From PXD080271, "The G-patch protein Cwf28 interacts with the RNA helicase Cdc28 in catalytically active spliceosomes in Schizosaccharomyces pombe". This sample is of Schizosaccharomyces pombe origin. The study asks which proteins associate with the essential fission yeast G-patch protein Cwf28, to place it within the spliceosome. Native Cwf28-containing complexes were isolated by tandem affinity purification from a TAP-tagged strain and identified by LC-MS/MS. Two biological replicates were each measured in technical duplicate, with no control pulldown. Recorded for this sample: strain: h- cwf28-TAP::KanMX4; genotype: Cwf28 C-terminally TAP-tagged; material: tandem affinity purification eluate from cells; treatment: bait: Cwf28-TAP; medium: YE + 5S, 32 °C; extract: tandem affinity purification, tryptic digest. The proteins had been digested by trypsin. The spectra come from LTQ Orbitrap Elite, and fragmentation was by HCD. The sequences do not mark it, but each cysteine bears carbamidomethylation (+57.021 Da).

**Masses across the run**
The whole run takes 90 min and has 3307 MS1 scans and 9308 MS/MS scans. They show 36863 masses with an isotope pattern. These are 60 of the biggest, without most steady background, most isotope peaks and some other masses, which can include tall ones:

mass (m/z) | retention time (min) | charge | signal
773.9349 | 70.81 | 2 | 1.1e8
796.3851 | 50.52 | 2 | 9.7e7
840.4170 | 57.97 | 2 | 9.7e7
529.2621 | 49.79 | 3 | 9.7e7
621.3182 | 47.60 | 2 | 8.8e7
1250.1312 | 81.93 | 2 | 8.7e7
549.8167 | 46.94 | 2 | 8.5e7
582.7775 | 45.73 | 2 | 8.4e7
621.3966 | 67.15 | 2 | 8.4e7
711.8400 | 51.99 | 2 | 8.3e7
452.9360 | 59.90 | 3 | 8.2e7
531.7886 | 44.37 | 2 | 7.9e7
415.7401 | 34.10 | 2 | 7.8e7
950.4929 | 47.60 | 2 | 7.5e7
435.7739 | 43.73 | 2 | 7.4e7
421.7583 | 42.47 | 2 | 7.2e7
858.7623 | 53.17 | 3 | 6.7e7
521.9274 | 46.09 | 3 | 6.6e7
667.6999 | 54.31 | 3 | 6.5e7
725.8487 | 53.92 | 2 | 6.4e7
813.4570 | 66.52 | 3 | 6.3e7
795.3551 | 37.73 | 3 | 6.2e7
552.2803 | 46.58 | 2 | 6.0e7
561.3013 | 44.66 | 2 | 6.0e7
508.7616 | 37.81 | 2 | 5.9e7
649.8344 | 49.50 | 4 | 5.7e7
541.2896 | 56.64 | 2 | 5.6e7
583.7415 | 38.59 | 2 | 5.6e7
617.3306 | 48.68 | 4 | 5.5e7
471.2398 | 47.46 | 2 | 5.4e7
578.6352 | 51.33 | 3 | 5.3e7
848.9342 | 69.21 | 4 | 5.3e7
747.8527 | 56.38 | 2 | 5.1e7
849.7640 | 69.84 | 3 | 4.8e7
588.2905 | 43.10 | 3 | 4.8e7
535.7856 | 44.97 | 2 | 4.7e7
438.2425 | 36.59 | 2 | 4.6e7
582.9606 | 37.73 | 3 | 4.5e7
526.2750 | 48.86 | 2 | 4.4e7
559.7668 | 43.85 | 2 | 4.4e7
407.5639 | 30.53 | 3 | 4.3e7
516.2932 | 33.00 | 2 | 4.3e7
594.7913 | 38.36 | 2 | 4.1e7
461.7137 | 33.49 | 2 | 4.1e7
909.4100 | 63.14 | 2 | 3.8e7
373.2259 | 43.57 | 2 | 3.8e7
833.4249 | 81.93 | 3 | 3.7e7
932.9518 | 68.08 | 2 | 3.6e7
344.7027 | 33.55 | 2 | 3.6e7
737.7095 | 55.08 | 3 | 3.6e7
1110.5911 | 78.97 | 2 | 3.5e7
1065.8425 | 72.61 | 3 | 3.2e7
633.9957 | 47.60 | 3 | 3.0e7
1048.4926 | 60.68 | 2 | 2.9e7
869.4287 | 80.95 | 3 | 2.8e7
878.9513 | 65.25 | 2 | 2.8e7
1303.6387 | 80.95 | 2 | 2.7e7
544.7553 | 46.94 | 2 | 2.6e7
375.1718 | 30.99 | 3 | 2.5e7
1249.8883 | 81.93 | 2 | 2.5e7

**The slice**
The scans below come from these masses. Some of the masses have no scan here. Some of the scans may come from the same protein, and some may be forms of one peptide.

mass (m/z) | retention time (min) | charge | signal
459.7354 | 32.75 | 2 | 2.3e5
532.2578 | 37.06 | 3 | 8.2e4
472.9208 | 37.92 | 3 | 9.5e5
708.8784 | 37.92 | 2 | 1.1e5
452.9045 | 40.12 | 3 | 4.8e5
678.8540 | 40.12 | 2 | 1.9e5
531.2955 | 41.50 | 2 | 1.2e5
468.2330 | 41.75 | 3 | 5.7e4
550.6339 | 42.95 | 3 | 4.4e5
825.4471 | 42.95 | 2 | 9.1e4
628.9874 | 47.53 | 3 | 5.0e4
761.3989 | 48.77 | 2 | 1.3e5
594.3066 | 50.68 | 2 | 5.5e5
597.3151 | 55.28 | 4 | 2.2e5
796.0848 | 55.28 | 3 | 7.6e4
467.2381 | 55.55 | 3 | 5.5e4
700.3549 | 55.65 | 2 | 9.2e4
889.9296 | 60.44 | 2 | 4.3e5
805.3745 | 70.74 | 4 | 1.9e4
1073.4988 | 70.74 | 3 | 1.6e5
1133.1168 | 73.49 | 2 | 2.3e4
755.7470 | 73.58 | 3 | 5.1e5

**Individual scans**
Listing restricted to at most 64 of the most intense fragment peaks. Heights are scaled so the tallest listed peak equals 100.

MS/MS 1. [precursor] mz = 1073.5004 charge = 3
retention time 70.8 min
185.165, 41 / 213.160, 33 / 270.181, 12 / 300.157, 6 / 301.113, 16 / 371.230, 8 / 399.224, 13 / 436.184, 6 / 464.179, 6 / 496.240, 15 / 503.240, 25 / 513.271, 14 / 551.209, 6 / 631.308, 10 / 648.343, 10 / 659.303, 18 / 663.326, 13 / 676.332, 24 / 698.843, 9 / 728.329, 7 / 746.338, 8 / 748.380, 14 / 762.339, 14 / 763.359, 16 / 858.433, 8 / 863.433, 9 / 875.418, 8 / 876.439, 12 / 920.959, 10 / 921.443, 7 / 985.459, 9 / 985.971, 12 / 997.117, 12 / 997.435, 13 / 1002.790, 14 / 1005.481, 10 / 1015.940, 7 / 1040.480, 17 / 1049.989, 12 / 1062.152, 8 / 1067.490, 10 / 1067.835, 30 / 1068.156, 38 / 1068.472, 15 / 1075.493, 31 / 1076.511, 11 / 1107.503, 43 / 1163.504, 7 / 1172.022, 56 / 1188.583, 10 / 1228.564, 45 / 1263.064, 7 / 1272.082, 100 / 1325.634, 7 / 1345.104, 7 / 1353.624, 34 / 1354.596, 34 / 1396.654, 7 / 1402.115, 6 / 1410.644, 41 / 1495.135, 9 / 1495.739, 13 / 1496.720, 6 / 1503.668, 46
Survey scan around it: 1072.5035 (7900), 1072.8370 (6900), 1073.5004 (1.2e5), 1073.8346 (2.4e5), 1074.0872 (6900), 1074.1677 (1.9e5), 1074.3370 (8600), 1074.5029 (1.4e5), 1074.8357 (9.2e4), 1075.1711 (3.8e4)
Proposed peptide: VLGENYSLEDEEDMVVAHIAEICVPCAR [almost certain, 99%]
Source protein: Pre-mRNA-splicing factor cwf10 (cwf10, O94316)
Peak identities:
185.165: a2
213.160: b2
270.181: b3
300.157: int(LGE)
301.113: int(GEN)
371.230: a4
399.224: b4
464.179: int(GENY)
496.240: b5-NH3
503.240: y4
513.271: b5
659.303: b6-NH3
663.326: y11^2+
676.332: b6
698.843: y12^2+
746.338: b7-NH3
748.380: y13^2+
762.339: y6
763.359: b7
858.433: b8-H2O
863.433: y15^2+
875.418: y7
876.439: b8
920.959: y16^2+
985.459: y17^2+
1005.481: b9
1015.940: b18^2+
1040.480: y27^3+
1049.989: y18^2+
1067.490: parent-H2O^3+
1067.835: parent-NH3^3+
1075.493: y9
1107.503: y19^2+
1163.504: y20-NH3^2+
1172.022: y20^2+
1188.583: y10
1228.564: y21^2+
1263.064: y22-H2O^2+
1272.082: y22^2+
1325.634: y11
1345.104: y23-NH3^2+
1353.624: y23^2+
1402.115: y24-NH3^2+
1410.644: y24^2+
1495.135: y26-NH3^2+
1495.739: y13
1503.668: y26^2+

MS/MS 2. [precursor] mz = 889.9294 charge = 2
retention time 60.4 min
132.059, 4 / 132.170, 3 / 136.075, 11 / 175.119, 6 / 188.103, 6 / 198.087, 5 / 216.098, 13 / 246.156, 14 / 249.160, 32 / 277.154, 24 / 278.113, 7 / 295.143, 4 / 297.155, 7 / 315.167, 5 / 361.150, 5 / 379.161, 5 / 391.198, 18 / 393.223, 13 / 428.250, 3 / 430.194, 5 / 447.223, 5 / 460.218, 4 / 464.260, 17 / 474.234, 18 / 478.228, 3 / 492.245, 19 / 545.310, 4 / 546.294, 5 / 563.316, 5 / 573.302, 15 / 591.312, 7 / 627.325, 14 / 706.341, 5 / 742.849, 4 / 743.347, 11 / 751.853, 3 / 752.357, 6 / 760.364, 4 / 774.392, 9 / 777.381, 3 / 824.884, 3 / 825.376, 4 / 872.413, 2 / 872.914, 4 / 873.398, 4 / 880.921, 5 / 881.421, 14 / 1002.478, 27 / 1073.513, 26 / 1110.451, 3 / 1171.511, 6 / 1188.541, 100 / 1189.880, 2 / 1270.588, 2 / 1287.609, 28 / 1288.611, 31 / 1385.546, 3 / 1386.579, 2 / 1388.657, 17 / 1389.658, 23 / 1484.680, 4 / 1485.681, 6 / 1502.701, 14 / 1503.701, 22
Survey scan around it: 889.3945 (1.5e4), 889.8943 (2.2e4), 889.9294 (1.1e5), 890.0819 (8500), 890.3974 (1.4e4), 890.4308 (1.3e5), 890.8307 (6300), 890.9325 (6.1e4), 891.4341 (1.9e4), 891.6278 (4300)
Proposed peptide: LYNTVDANNFYAFAR [almost certain, 99%]
Source protein: Pre-mRNA-splicing factor cwf10 (cwf10, O94316)
Peak identities:
136.075: imm. Y
175.119: y1
188.103: int(NT-CO)
198.087: int(NT-H2O)
216.098: int(NT)
246.156: y2
249.160: a2
277.154: b2
278.113: int(YN)
297.155: int(NTV-H2O)
315.167: int(NTV)
361.150: int(YNT-H2O)
379.161: int(YNT)
391.198: b3
393.223: y3
430.194: int(NTVD)
464.260: y4
474.234: b4-H2O
478.228: int(YNTV)
492.245: b4
563.316: a5
573.302: b5-H2O
591.312: b5
627.325: y5
706.341: b6
742.849: y13-H2O^2+
743.347: y13-NH3^2+
751.853: y13^2+
752.357: y13^2+ M+1
774.392: y6
777.381: b7
880.921: parent-H2O^2+
881.421: parent-NH3^2+
1002.478: y8
1073.513: y9
1171.511: y10-NH3
1188.541: y10
1270.588: y11-NH3
1287.609: y11
1288.611: y11 M+1
1388.657: y12
1389.658: y12 M+1
1484.680: y13-H2O
1485.681: y13-NH3
1502.701: y13
1503.701: y13 M+1

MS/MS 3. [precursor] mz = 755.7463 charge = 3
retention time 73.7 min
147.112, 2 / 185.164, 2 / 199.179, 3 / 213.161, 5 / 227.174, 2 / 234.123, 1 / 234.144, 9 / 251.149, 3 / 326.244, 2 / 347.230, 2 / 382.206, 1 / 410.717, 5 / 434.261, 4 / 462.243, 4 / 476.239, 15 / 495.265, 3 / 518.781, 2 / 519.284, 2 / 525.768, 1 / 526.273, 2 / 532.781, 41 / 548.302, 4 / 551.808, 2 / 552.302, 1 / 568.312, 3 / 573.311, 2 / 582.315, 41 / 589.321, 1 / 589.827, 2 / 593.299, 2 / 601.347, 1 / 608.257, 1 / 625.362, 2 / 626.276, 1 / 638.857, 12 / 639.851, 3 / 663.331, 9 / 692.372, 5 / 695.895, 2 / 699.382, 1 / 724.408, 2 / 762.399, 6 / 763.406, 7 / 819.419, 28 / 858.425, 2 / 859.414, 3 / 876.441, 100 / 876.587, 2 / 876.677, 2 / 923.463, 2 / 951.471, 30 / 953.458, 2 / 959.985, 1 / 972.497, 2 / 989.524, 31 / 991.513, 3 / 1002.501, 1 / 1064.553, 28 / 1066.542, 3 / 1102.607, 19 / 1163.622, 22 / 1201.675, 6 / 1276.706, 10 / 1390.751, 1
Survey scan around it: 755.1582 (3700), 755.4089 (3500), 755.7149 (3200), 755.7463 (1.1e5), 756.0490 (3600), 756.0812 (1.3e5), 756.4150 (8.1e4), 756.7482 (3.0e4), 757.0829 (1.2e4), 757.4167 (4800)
Proposed peptide: LHVDGAVAGMLVLLGGVDNSISK [almost certain, 99%]
Source protein: Pre-mRNA-splicing factor cwf10 (cwf10, O94316)
Peak identities:
147.112: y1
185.164: int(LV-CO)
199.179: int(LL-CO)
213.161: int(LV)
227.174: int(LL)
234.144: y2
251.149: b2
326.244: int(LVL)
347.230: y3
382.206: b8^2+
410.717: b9^2+
434.261: y4
476.239: b10^2+
495.265: y10^2+
532.781: b11^2+
548.302: y5
551.808: y11^2+
573.311: b12-H2O^2+
582.315: b12^2+
593.299: b6
601.347: y12^2+
638.857: b13^2+
663.331: y6
692.372: b7
762.399: y7
763.406: b8
819.419: y8
858.425: y9-H2O
859.414: y9-NH3
876.441: y9
951.471: b10
972.497: y10-NH3
989.524: y10
1064.553: b11
1102.607: y11
1163.622: b12
1201.675: y12
1276.706: b13

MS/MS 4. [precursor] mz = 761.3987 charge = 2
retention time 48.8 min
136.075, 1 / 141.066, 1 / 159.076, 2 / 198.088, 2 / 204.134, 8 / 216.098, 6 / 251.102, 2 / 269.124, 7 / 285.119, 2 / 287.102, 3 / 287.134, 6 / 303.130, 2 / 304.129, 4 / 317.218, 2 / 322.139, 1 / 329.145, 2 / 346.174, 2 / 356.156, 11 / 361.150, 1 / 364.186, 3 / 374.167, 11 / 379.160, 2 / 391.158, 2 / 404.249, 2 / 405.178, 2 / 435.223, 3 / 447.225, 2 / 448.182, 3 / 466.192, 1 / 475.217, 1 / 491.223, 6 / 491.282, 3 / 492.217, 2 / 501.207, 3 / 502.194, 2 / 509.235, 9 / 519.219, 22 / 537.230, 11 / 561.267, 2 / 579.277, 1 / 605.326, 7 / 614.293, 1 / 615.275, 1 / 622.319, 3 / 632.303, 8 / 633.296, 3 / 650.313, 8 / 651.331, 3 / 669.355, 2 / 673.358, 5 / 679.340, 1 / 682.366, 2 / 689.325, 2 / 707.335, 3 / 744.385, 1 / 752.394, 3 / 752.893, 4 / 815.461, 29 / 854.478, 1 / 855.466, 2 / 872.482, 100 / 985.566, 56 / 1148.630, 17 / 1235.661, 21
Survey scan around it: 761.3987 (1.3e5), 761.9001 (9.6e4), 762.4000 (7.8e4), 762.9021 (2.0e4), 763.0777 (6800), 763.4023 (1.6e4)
Proposed peptide: ASQSYIGPINSSIGK [almost certain, 99%]
Source protein: Pre-mRNA-splicing factor cwf10 (cwf10, O94316)
Peak identities:
136.075: imm. Y
141.066: b2-H2O
159.076: b2
198.088: int(SQ-H2O)
204.134: y2
216.098: int(SQ)
251.102: int(SY)
269.124: b3-H2O
285.119: int(SQS-H2O)
287.134: b3
303.130: int(SQS)
317.218: y3
346.174: a4
356.156: b4-H2O
361.150: int(QSY-H2O)
364.186: int(SYI)
374.167: b4
379.160: int(QSY)
404.249: y4
466.192: int(SQSY)
491.282: y5
509.235: a5
519.219: b5-H2O
537.230: b5
605.326: y6
622.319: a6
632.303: b6-H2O
650.313: b6
673.358: y13-H2O^2+
679.340: a7
682.366: y13^2+
689.325: b7-H2O
707.335: b7
752.394: parent-H2O^2+
752.893: parent-H2O^2+ M+1
815.461: y8
854.478: y9-H2O
872.482: y9
985.566: y10
1148.630: y11
1235.661: y12

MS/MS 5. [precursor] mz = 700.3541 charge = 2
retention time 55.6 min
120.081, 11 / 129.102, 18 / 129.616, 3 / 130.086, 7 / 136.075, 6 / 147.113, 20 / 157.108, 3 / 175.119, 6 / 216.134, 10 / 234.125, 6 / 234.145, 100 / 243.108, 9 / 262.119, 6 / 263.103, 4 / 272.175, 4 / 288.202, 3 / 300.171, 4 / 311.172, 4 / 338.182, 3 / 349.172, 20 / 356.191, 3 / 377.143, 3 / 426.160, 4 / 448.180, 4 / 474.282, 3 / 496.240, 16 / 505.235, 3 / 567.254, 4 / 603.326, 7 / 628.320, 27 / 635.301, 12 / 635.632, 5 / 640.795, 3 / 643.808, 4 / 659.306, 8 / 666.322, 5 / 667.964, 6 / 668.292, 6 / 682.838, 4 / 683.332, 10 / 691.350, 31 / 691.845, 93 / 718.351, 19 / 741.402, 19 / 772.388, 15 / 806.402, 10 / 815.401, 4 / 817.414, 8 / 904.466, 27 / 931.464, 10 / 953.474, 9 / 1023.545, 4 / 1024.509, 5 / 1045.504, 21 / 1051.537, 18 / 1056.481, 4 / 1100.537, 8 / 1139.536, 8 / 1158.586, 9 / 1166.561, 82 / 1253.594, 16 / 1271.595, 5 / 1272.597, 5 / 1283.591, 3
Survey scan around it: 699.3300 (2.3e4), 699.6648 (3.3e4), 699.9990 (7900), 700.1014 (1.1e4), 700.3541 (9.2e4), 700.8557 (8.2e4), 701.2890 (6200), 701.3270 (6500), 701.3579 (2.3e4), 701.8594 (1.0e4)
Proposed peptide: RLWGDIYFDSK [almost certain, 99%]
Source protein: Pre-mRNA-splicing factor cwf10 (cwf10, O94316)
Peak identities:
120.081: imm. F
129.102: y1-H2O
130.086: y1-NH3
136.075: imm. Y
147.113: y1
216.134: y2-H2O
234.145: y2
263.103: int(FD)
272.175: int(LW-CO)
300.171: int(LW)
349.172: y3
496.240: y4
628.320: b5
659.306: y5
691.350: parent-H2O^2+
691.845: parent-NH3^2+
741.402: b6
772.388: y6
904.466: b7
1023.545: a8
1051.537: b8
1166.561: b9
1253.594: b10
Likely also present: QNINNVDEWLR/2 at m/z 700.85, with y1 175.119, b2 243.108, y2 288.202, b3 356.191, y3 474.282, y4 603.326, y5 718.351, y7 931.464, y8 1045.504, y9 1158.586

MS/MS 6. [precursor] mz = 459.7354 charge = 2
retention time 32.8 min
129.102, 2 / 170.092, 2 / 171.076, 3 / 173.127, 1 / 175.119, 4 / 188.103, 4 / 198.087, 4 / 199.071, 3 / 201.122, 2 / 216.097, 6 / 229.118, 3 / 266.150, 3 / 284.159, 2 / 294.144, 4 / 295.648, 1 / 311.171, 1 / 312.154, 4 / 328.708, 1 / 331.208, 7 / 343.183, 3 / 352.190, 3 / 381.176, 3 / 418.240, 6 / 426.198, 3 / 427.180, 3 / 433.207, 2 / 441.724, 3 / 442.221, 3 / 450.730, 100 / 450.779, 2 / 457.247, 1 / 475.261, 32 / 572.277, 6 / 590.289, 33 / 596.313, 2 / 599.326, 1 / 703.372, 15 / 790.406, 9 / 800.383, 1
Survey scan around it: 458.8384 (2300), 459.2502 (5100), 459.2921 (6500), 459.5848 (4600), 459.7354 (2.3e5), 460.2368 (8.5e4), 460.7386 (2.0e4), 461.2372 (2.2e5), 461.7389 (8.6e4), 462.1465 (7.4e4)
Proposed peptide: QSLDGSGVR [almost certain, 99%]
Source protein: Pre-mRNA-splicing factor cwf10 (cwf10, O94316)
Peak identities:
173.127: int(SL-CO)
175.119: y1
188.103: a2
198.087: b2-H2O
199.071: b2-NH3
201.122: int(SL)
216.097: b2
229.118: int(LD)
295.648: y6^2+
311.171: b3-H2O
312.154: b3-NH3
331.208: y3
343.183: y7-H2O^2+
352.190: y7^2+
418.240: y4
426.198: b4-H2O
427.180: b4-NH3
450.730: parent-H2O^2+
457.247: y5-H2O
475.261: y5
572.277: y6-H2O
590.289: y6
703.372: y7
790.406: y8

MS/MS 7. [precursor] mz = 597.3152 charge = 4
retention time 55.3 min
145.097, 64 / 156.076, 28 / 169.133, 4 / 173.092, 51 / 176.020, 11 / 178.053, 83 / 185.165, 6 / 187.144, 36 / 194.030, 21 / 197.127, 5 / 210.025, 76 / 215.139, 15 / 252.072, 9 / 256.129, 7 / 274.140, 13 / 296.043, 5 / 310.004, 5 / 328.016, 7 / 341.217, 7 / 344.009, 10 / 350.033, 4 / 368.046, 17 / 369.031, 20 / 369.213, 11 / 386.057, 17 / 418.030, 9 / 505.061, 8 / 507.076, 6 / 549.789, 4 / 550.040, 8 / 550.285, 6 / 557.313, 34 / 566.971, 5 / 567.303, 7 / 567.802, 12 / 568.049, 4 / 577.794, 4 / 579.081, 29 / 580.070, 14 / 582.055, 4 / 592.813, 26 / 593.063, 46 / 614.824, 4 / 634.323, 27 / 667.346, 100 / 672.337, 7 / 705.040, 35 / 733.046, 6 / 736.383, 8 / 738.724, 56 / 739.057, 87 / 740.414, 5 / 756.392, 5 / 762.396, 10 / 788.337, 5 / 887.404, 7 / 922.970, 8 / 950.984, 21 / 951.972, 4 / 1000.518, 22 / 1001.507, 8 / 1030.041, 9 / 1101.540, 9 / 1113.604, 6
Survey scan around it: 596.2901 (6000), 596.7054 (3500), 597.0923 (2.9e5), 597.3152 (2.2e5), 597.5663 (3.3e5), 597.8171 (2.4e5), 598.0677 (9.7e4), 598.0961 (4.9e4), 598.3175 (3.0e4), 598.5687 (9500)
Proposed peptide: TATIVSDNLKDDPYIFRPIAH [almost certain, 99%]
Source protein: Pre-mRNA-splicing factor cwf10 (cwf10, O94316)
Peak identities:
145.097: a2
156.076: y1
173.092: b2
187.144: int(TI-CO)
197.127: int(TI-H2O)
215.139: int(TI)
256.129: b3-H2O
274.140: b3
369.213: b4-H2O
557.313: y9^2+
566.971: y14^3+
567.303: y14^3+ M+1
592.813: parent-H2O^4+
593.063: parent-NH3^4+
614.824: y10^2+
634.323: y16^3+
667.346: y17^3+
672.337: y11^2+
705.040: y18^3+
736.383: y12^2+
738.724: y19^3+
739.057: y19^3+ M+1
740.414: y6
762.396: y20^3+
950.984: y16^2+
1000.518: y17^2+
1113.604: y9

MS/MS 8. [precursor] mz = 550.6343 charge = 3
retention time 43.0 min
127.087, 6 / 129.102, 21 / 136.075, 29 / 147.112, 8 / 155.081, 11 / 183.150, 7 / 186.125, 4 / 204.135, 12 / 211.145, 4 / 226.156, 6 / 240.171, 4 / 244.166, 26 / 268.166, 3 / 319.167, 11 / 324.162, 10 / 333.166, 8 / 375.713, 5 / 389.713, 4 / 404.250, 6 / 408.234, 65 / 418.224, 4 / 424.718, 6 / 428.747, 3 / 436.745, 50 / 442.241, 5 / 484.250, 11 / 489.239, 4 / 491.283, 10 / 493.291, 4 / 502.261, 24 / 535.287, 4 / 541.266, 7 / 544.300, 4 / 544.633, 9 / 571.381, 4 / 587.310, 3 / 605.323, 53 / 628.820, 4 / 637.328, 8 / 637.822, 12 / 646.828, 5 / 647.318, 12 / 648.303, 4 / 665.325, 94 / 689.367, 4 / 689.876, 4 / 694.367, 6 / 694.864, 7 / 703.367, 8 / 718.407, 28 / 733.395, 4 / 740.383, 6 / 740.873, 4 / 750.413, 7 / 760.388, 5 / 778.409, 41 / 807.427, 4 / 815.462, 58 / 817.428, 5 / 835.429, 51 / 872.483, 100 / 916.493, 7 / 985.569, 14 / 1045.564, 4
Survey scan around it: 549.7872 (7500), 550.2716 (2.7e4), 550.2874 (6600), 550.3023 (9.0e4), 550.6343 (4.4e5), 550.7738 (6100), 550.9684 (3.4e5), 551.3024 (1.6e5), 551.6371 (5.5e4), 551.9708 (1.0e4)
Compared with scan 4, this peptide measures about 128.10 Da heavier. Shared peaks include scan 4's y2, y4, y5, y6, y8, y9 and y10. Shifted by that mass: that scan's b4 to 502.261 (b5 here), b5 to 665.325 (b6 here), b6 to 778.409 (b7 here), b7 to 835.429 (b8 here).
Proposed peptide: KASQSYIGPINSSIGK [almost certain, 99%]
Source protein: Pre-mRNA-splicing factor cwf10 (cwf10, O94316)
Peak identities:
127.087: int(GP-CO)
129.102: y1-H2O
136.075: imm. Y
147.112: y1
155.081: int(GP)
183.150: int(PI-CO)
186.125: y2-H2O
204.135: y2
211.145: int(PI)
268.166: int(IGP)
324.162: b6-H2O^2+
333.166: b6^2+
404.250: y4
408.234: y8^2+
436.745: y9^2+
484.250: b5-H2O
491.283: y5
493.291: y10^2+
502.261: b5
544.633: parent-H2O^3+
587.310: y6-H2O
605.323: y6
637.328: a6
647.318: b6-H2O
648.303: b6-NH3
665.325: b6
718.407: y7
750.413: a7
778.409: b7
815.462: y8
835.429: b8
872.483: y9
985.569: y10
1045.564: b10

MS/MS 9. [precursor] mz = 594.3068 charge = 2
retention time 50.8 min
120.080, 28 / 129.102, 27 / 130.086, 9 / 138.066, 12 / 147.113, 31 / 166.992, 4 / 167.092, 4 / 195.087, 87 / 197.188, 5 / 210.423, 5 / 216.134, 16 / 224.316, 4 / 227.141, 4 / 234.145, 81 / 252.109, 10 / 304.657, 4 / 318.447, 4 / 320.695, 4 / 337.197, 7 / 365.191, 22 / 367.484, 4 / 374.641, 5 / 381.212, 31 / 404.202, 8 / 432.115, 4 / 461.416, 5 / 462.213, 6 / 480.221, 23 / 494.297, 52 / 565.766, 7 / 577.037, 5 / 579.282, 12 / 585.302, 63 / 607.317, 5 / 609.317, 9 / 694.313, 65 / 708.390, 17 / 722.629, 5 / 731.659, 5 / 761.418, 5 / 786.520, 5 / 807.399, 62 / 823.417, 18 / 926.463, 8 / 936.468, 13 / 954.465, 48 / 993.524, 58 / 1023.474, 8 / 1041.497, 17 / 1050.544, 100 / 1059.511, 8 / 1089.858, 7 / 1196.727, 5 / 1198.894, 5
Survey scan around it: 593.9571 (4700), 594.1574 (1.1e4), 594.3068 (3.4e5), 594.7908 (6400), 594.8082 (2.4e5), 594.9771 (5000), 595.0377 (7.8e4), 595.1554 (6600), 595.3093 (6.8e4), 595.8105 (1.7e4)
Proposed peptide: HGGIDVDLFSK [almost certain, 99%]
Source protein: Pre-mRNA-splicing factor cwf10 (cwf10, O94316)
Peak identities:
120.080: imm. F
129.102: y1-H2O
130.086: y1-NH3
147.113: y1
167.092: a2
195.087: b2
216.134: y2-H2O
234.145: y2
252.109: b3
337.197: a4
365.191: b4
381.212: y3
404.202: b8^2+
462.213: b5-H2O
480.221: b5
494.297: y4
579.282: b6
585.302: parent-H2O^2+
609.317: y5
694.313: b7
708.390: y6
807.399: b8
823.417: y7
954.465: b9
993.524: y9
1041.497: b10
1050.544: y10

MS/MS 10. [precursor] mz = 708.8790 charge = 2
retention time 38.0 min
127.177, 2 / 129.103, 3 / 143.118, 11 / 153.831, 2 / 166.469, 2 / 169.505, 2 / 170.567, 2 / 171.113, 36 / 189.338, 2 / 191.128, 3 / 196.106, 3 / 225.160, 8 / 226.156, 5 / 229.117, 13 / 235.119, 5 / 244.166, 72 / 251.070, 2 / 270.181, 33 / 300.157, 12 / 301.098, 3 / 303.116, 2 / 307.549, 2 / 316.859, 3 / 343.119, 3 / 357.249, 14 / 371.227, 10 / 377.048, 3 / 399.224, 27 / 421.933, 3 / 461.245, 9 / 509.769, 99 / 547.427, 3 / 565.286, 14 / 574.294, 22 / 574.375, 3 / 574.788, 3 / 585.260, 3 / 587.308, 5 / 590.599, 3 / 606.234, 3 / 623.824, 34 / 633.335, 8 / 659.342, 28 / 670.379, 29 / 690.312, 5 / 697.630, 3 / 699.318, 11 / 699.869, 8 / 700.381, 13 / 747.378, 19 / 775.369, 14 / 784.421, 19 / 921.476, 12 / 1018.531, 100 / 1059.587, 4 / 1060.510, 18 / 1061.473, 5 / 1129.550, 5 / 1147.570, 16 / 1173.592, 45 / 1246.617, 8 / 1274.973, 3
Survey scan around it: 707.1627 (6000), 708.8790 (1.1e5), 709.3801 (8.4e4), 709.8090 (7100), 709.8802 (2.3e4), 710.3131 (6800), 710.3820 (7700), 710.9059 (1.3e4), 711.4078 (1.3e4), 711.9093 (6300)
Proposed peptide: VAVEPHNPSELPK [almost certain, 99%]
Source protein: Pre-mRNA-splicing factor cwf10 (cwf10, O94316)
Peak identities:
129.103: y1-H2O
143.118: a2
171.113: b2
226.156: y2-H2O
229.117: int(VE)
235.119: int(PH)
244.166: y2
270.181: b3
300.157: int(AVE)
357.249: y3
371.227: a4
399.224: b4
461.245: y8^2+
509.769: y9^2+
565.286: y10-H2O^2+
574.294: y10^2+
623.824: y11^2+
633.335: b6
659.342: y12^2+
670.379: y6
699.869: parent-H2O^2+
747.378: b7
784.421: y7
921.476: y8
1018.531: y9
1060.510: b10
1147.570: y10
1173.592: b11

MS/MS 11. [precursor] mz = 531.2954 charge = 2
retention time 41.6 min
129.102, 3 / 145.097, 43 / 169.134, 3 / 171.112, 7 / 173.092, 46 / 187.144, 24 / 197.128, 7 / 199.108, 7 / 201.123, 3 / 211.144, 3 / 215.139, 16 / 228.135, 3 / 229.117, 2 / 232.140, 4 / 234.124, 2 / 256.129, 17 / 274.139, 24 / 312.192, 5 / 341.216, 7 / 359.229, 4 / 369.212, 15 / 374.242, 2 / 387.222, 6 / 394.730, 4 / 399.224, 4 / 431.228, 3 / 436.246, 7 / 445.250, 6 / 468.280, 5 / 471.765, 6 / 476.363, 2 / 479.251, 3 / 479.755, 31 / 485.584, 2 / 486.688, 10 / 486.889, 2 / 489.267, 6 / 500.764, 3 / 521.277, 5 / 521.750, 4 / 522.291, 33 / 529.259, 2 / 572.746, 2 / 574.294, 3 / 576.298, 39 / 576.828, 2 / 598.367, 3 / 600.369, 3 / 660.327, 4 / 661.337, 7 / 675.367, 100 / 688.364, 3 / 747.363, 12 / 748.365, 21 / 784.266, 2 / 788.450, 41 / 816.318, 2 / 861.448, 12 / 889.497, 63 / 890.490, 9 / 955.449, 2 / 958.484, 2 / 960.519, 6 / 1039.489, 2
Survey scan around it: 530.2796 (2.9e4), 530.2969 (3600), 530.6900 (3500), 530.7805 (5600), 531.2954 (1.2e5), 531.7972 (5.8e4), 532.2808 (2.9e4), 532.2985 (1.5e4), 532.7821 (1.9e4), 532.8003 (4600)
Proposed peptide: TATIVSDNLK [almost certain, 99%]
Source protein: Pre-mRNA-splicing factor cwf10 (cwf10, O94316)
Peak identities:
129.102: y1-H2O
145.097: a2
173.092: b2
187.144: int(TI-CO)
197.128: int(TI-H2O)
215.139: int(TI)
228.135: int(NL)
256.129: b3-H2O
274.139: b3
359.229: a4
369.212: b4-H2O
374.242: y3
387.222: b4
394.730: y7^2+
436.246: y8-H2O^2+
445.250: y8^2+
468.280: b5-H2O
471.765: y9-H2O^2+
489.267: y4
522.291: parent-H2O^2+
576.298: y5
675.367: y6
788.450: y7
889.497: y8
Likely also present: TPISGELEGR/2 at m/z 529.78, with b2 199.108, y2 232.140, b3 312.192, b4 399.224, y6 660.327, y7 747.363

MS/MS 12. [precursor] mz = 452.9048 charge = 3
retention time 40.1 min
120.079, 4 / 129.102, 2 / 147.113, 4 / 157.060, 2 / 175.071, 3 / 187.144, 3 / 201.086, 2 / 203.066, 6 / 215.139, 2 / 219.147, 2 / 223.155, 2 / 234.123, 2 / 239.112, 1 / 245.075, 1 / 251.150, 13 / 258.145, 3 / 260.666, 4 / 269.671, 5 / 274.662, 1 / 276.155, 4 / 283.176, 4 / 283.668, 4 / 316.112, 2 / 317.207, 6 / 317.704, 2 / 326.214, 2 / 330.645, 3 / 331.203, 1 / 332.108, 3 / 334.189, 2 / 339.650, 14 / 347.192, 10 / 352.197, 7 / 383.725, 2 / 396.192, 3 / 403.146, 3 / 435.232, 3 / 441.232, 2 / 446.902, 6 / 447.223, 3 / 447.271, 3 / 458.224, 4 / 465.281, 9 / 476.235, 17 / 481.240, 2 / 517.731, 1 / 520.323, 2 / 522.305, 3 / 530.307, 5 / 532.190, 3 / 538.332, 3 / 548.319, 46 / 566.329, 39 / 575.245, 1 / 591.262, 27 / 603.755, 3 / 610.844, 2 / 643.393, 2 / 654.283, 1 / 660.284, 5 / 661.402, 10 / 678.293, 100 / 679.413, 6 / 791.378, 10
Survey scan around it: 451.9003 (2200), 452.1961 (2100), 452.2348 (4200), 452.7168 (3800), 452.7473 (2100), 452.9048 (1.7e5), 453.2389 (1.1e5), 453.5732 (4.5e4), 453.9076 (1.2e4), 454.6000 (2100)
Proposed peptide: LHTLTISDEAEK [almost certain, 99%]
Source protein: Pre-mRNA-splicing factor cwf10 (cwf10, O94316)
Peak identities:
129.102: y1-H2O
147.113: y1
175.071: int(SD-CO)
187.144: int(TL-CO)
201.086: int(EA)
203.066: int(SD)
215.139: int(TL)
223.155: a2
239.112: int(HT)
245.075: int(DE)
251.150: b2
258.145: y2-H2O
274.662: b5-H2O^2+
276.155: y2
283.668: b5^2+
316.112: int(DEA)
330.645: y6-H2O^2+
331.203: b6-H2O^2+
332.108: int(SDE)
334.189: b3-H2O
339.650: y6^2+
347.192: y3
352.197: b3
383.725: b7^2+
396.192: y7^2+
403.146: int(SDEA)
446.902: parent-H2O^3+
447.271: b4-H2O
458.224: y4-H2O
465.281: b4
476.235: y4
538.332: a5
548.319: b5-H2O
566.329: b5
591.262: y5
660.284: y6-H2O
661.402: b6-H2O
678.293: y6
679.413: b6
791.378: y7

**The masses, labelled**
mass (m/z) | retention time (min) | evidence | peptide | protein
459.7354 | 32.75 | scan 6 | QSLDGSGVR | cwf10
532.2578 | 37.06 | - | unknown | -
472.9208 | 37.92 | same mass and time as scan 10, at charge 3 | VAVEPHNPSELPK | cwf10
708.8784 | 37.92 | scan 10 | VAVEPHNPSELPK | cwf10
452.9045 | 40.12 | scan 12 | LHTLTISDEAEK | cwf10
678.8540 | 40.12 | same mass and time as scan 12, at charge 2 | LHTLTISDEAEK | cwf10
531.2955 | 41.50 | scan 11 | TATIVSDNLK | cwf10
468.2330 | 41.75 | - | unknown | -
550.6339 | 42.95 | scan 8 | KASQSYIGPINSSIGK | cwf10
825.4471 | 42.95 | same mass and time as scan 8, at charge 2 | KASQSYIGPINSSIGK | cwf10
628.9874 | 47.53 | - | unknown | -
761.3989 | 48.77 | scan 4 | ASQSYIGPINSSIGK | cwf10
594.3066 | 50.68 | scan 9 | HGGIDVDLFSK | cwf10
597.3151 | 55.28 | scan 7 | TATIVSDNLKDDPYIFRPIAH | cwf10
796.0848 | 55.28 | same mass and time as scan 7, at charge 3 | TATIVSDNLKDDPYIFRPIAH | cwf10
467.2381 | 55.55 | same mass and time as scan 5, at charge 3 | RLWGDIYFDSK | cwf10
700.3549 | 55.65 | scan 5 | RLWGDIYFDSK | cwf10
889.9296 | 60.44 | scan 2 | LYNTVDANNFYAFAR | cwf10
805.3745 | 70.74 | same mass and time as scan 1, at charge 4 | VLGENYSLEDEEDMVVAHIAEICVPCAR | cwf10
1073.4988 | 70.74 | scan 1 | VLGENYSLEDEEDMVVAHIAEICVPCAR | cwf10
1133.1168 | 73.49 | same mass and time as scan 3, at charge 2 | LHVDGAVAGMLVLLGGVDNSISK | cwf10
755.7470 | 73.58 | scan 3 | LHVDGAVAGMLVLLGGVDNSISK | cwf10

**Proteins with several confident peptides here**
- Scans 1, 2, 3, 4, 5, 6, 7, 8, 9, 10, 11 and 12: 12 peptides of Pre-mRNA-splicing factor cwf10 (cwf10, O94316). These scans cover residues 343-364, 371-379, 392-403, 460-475, 495-509, 523-550, 553-596 and 604-616 of its 984 residues.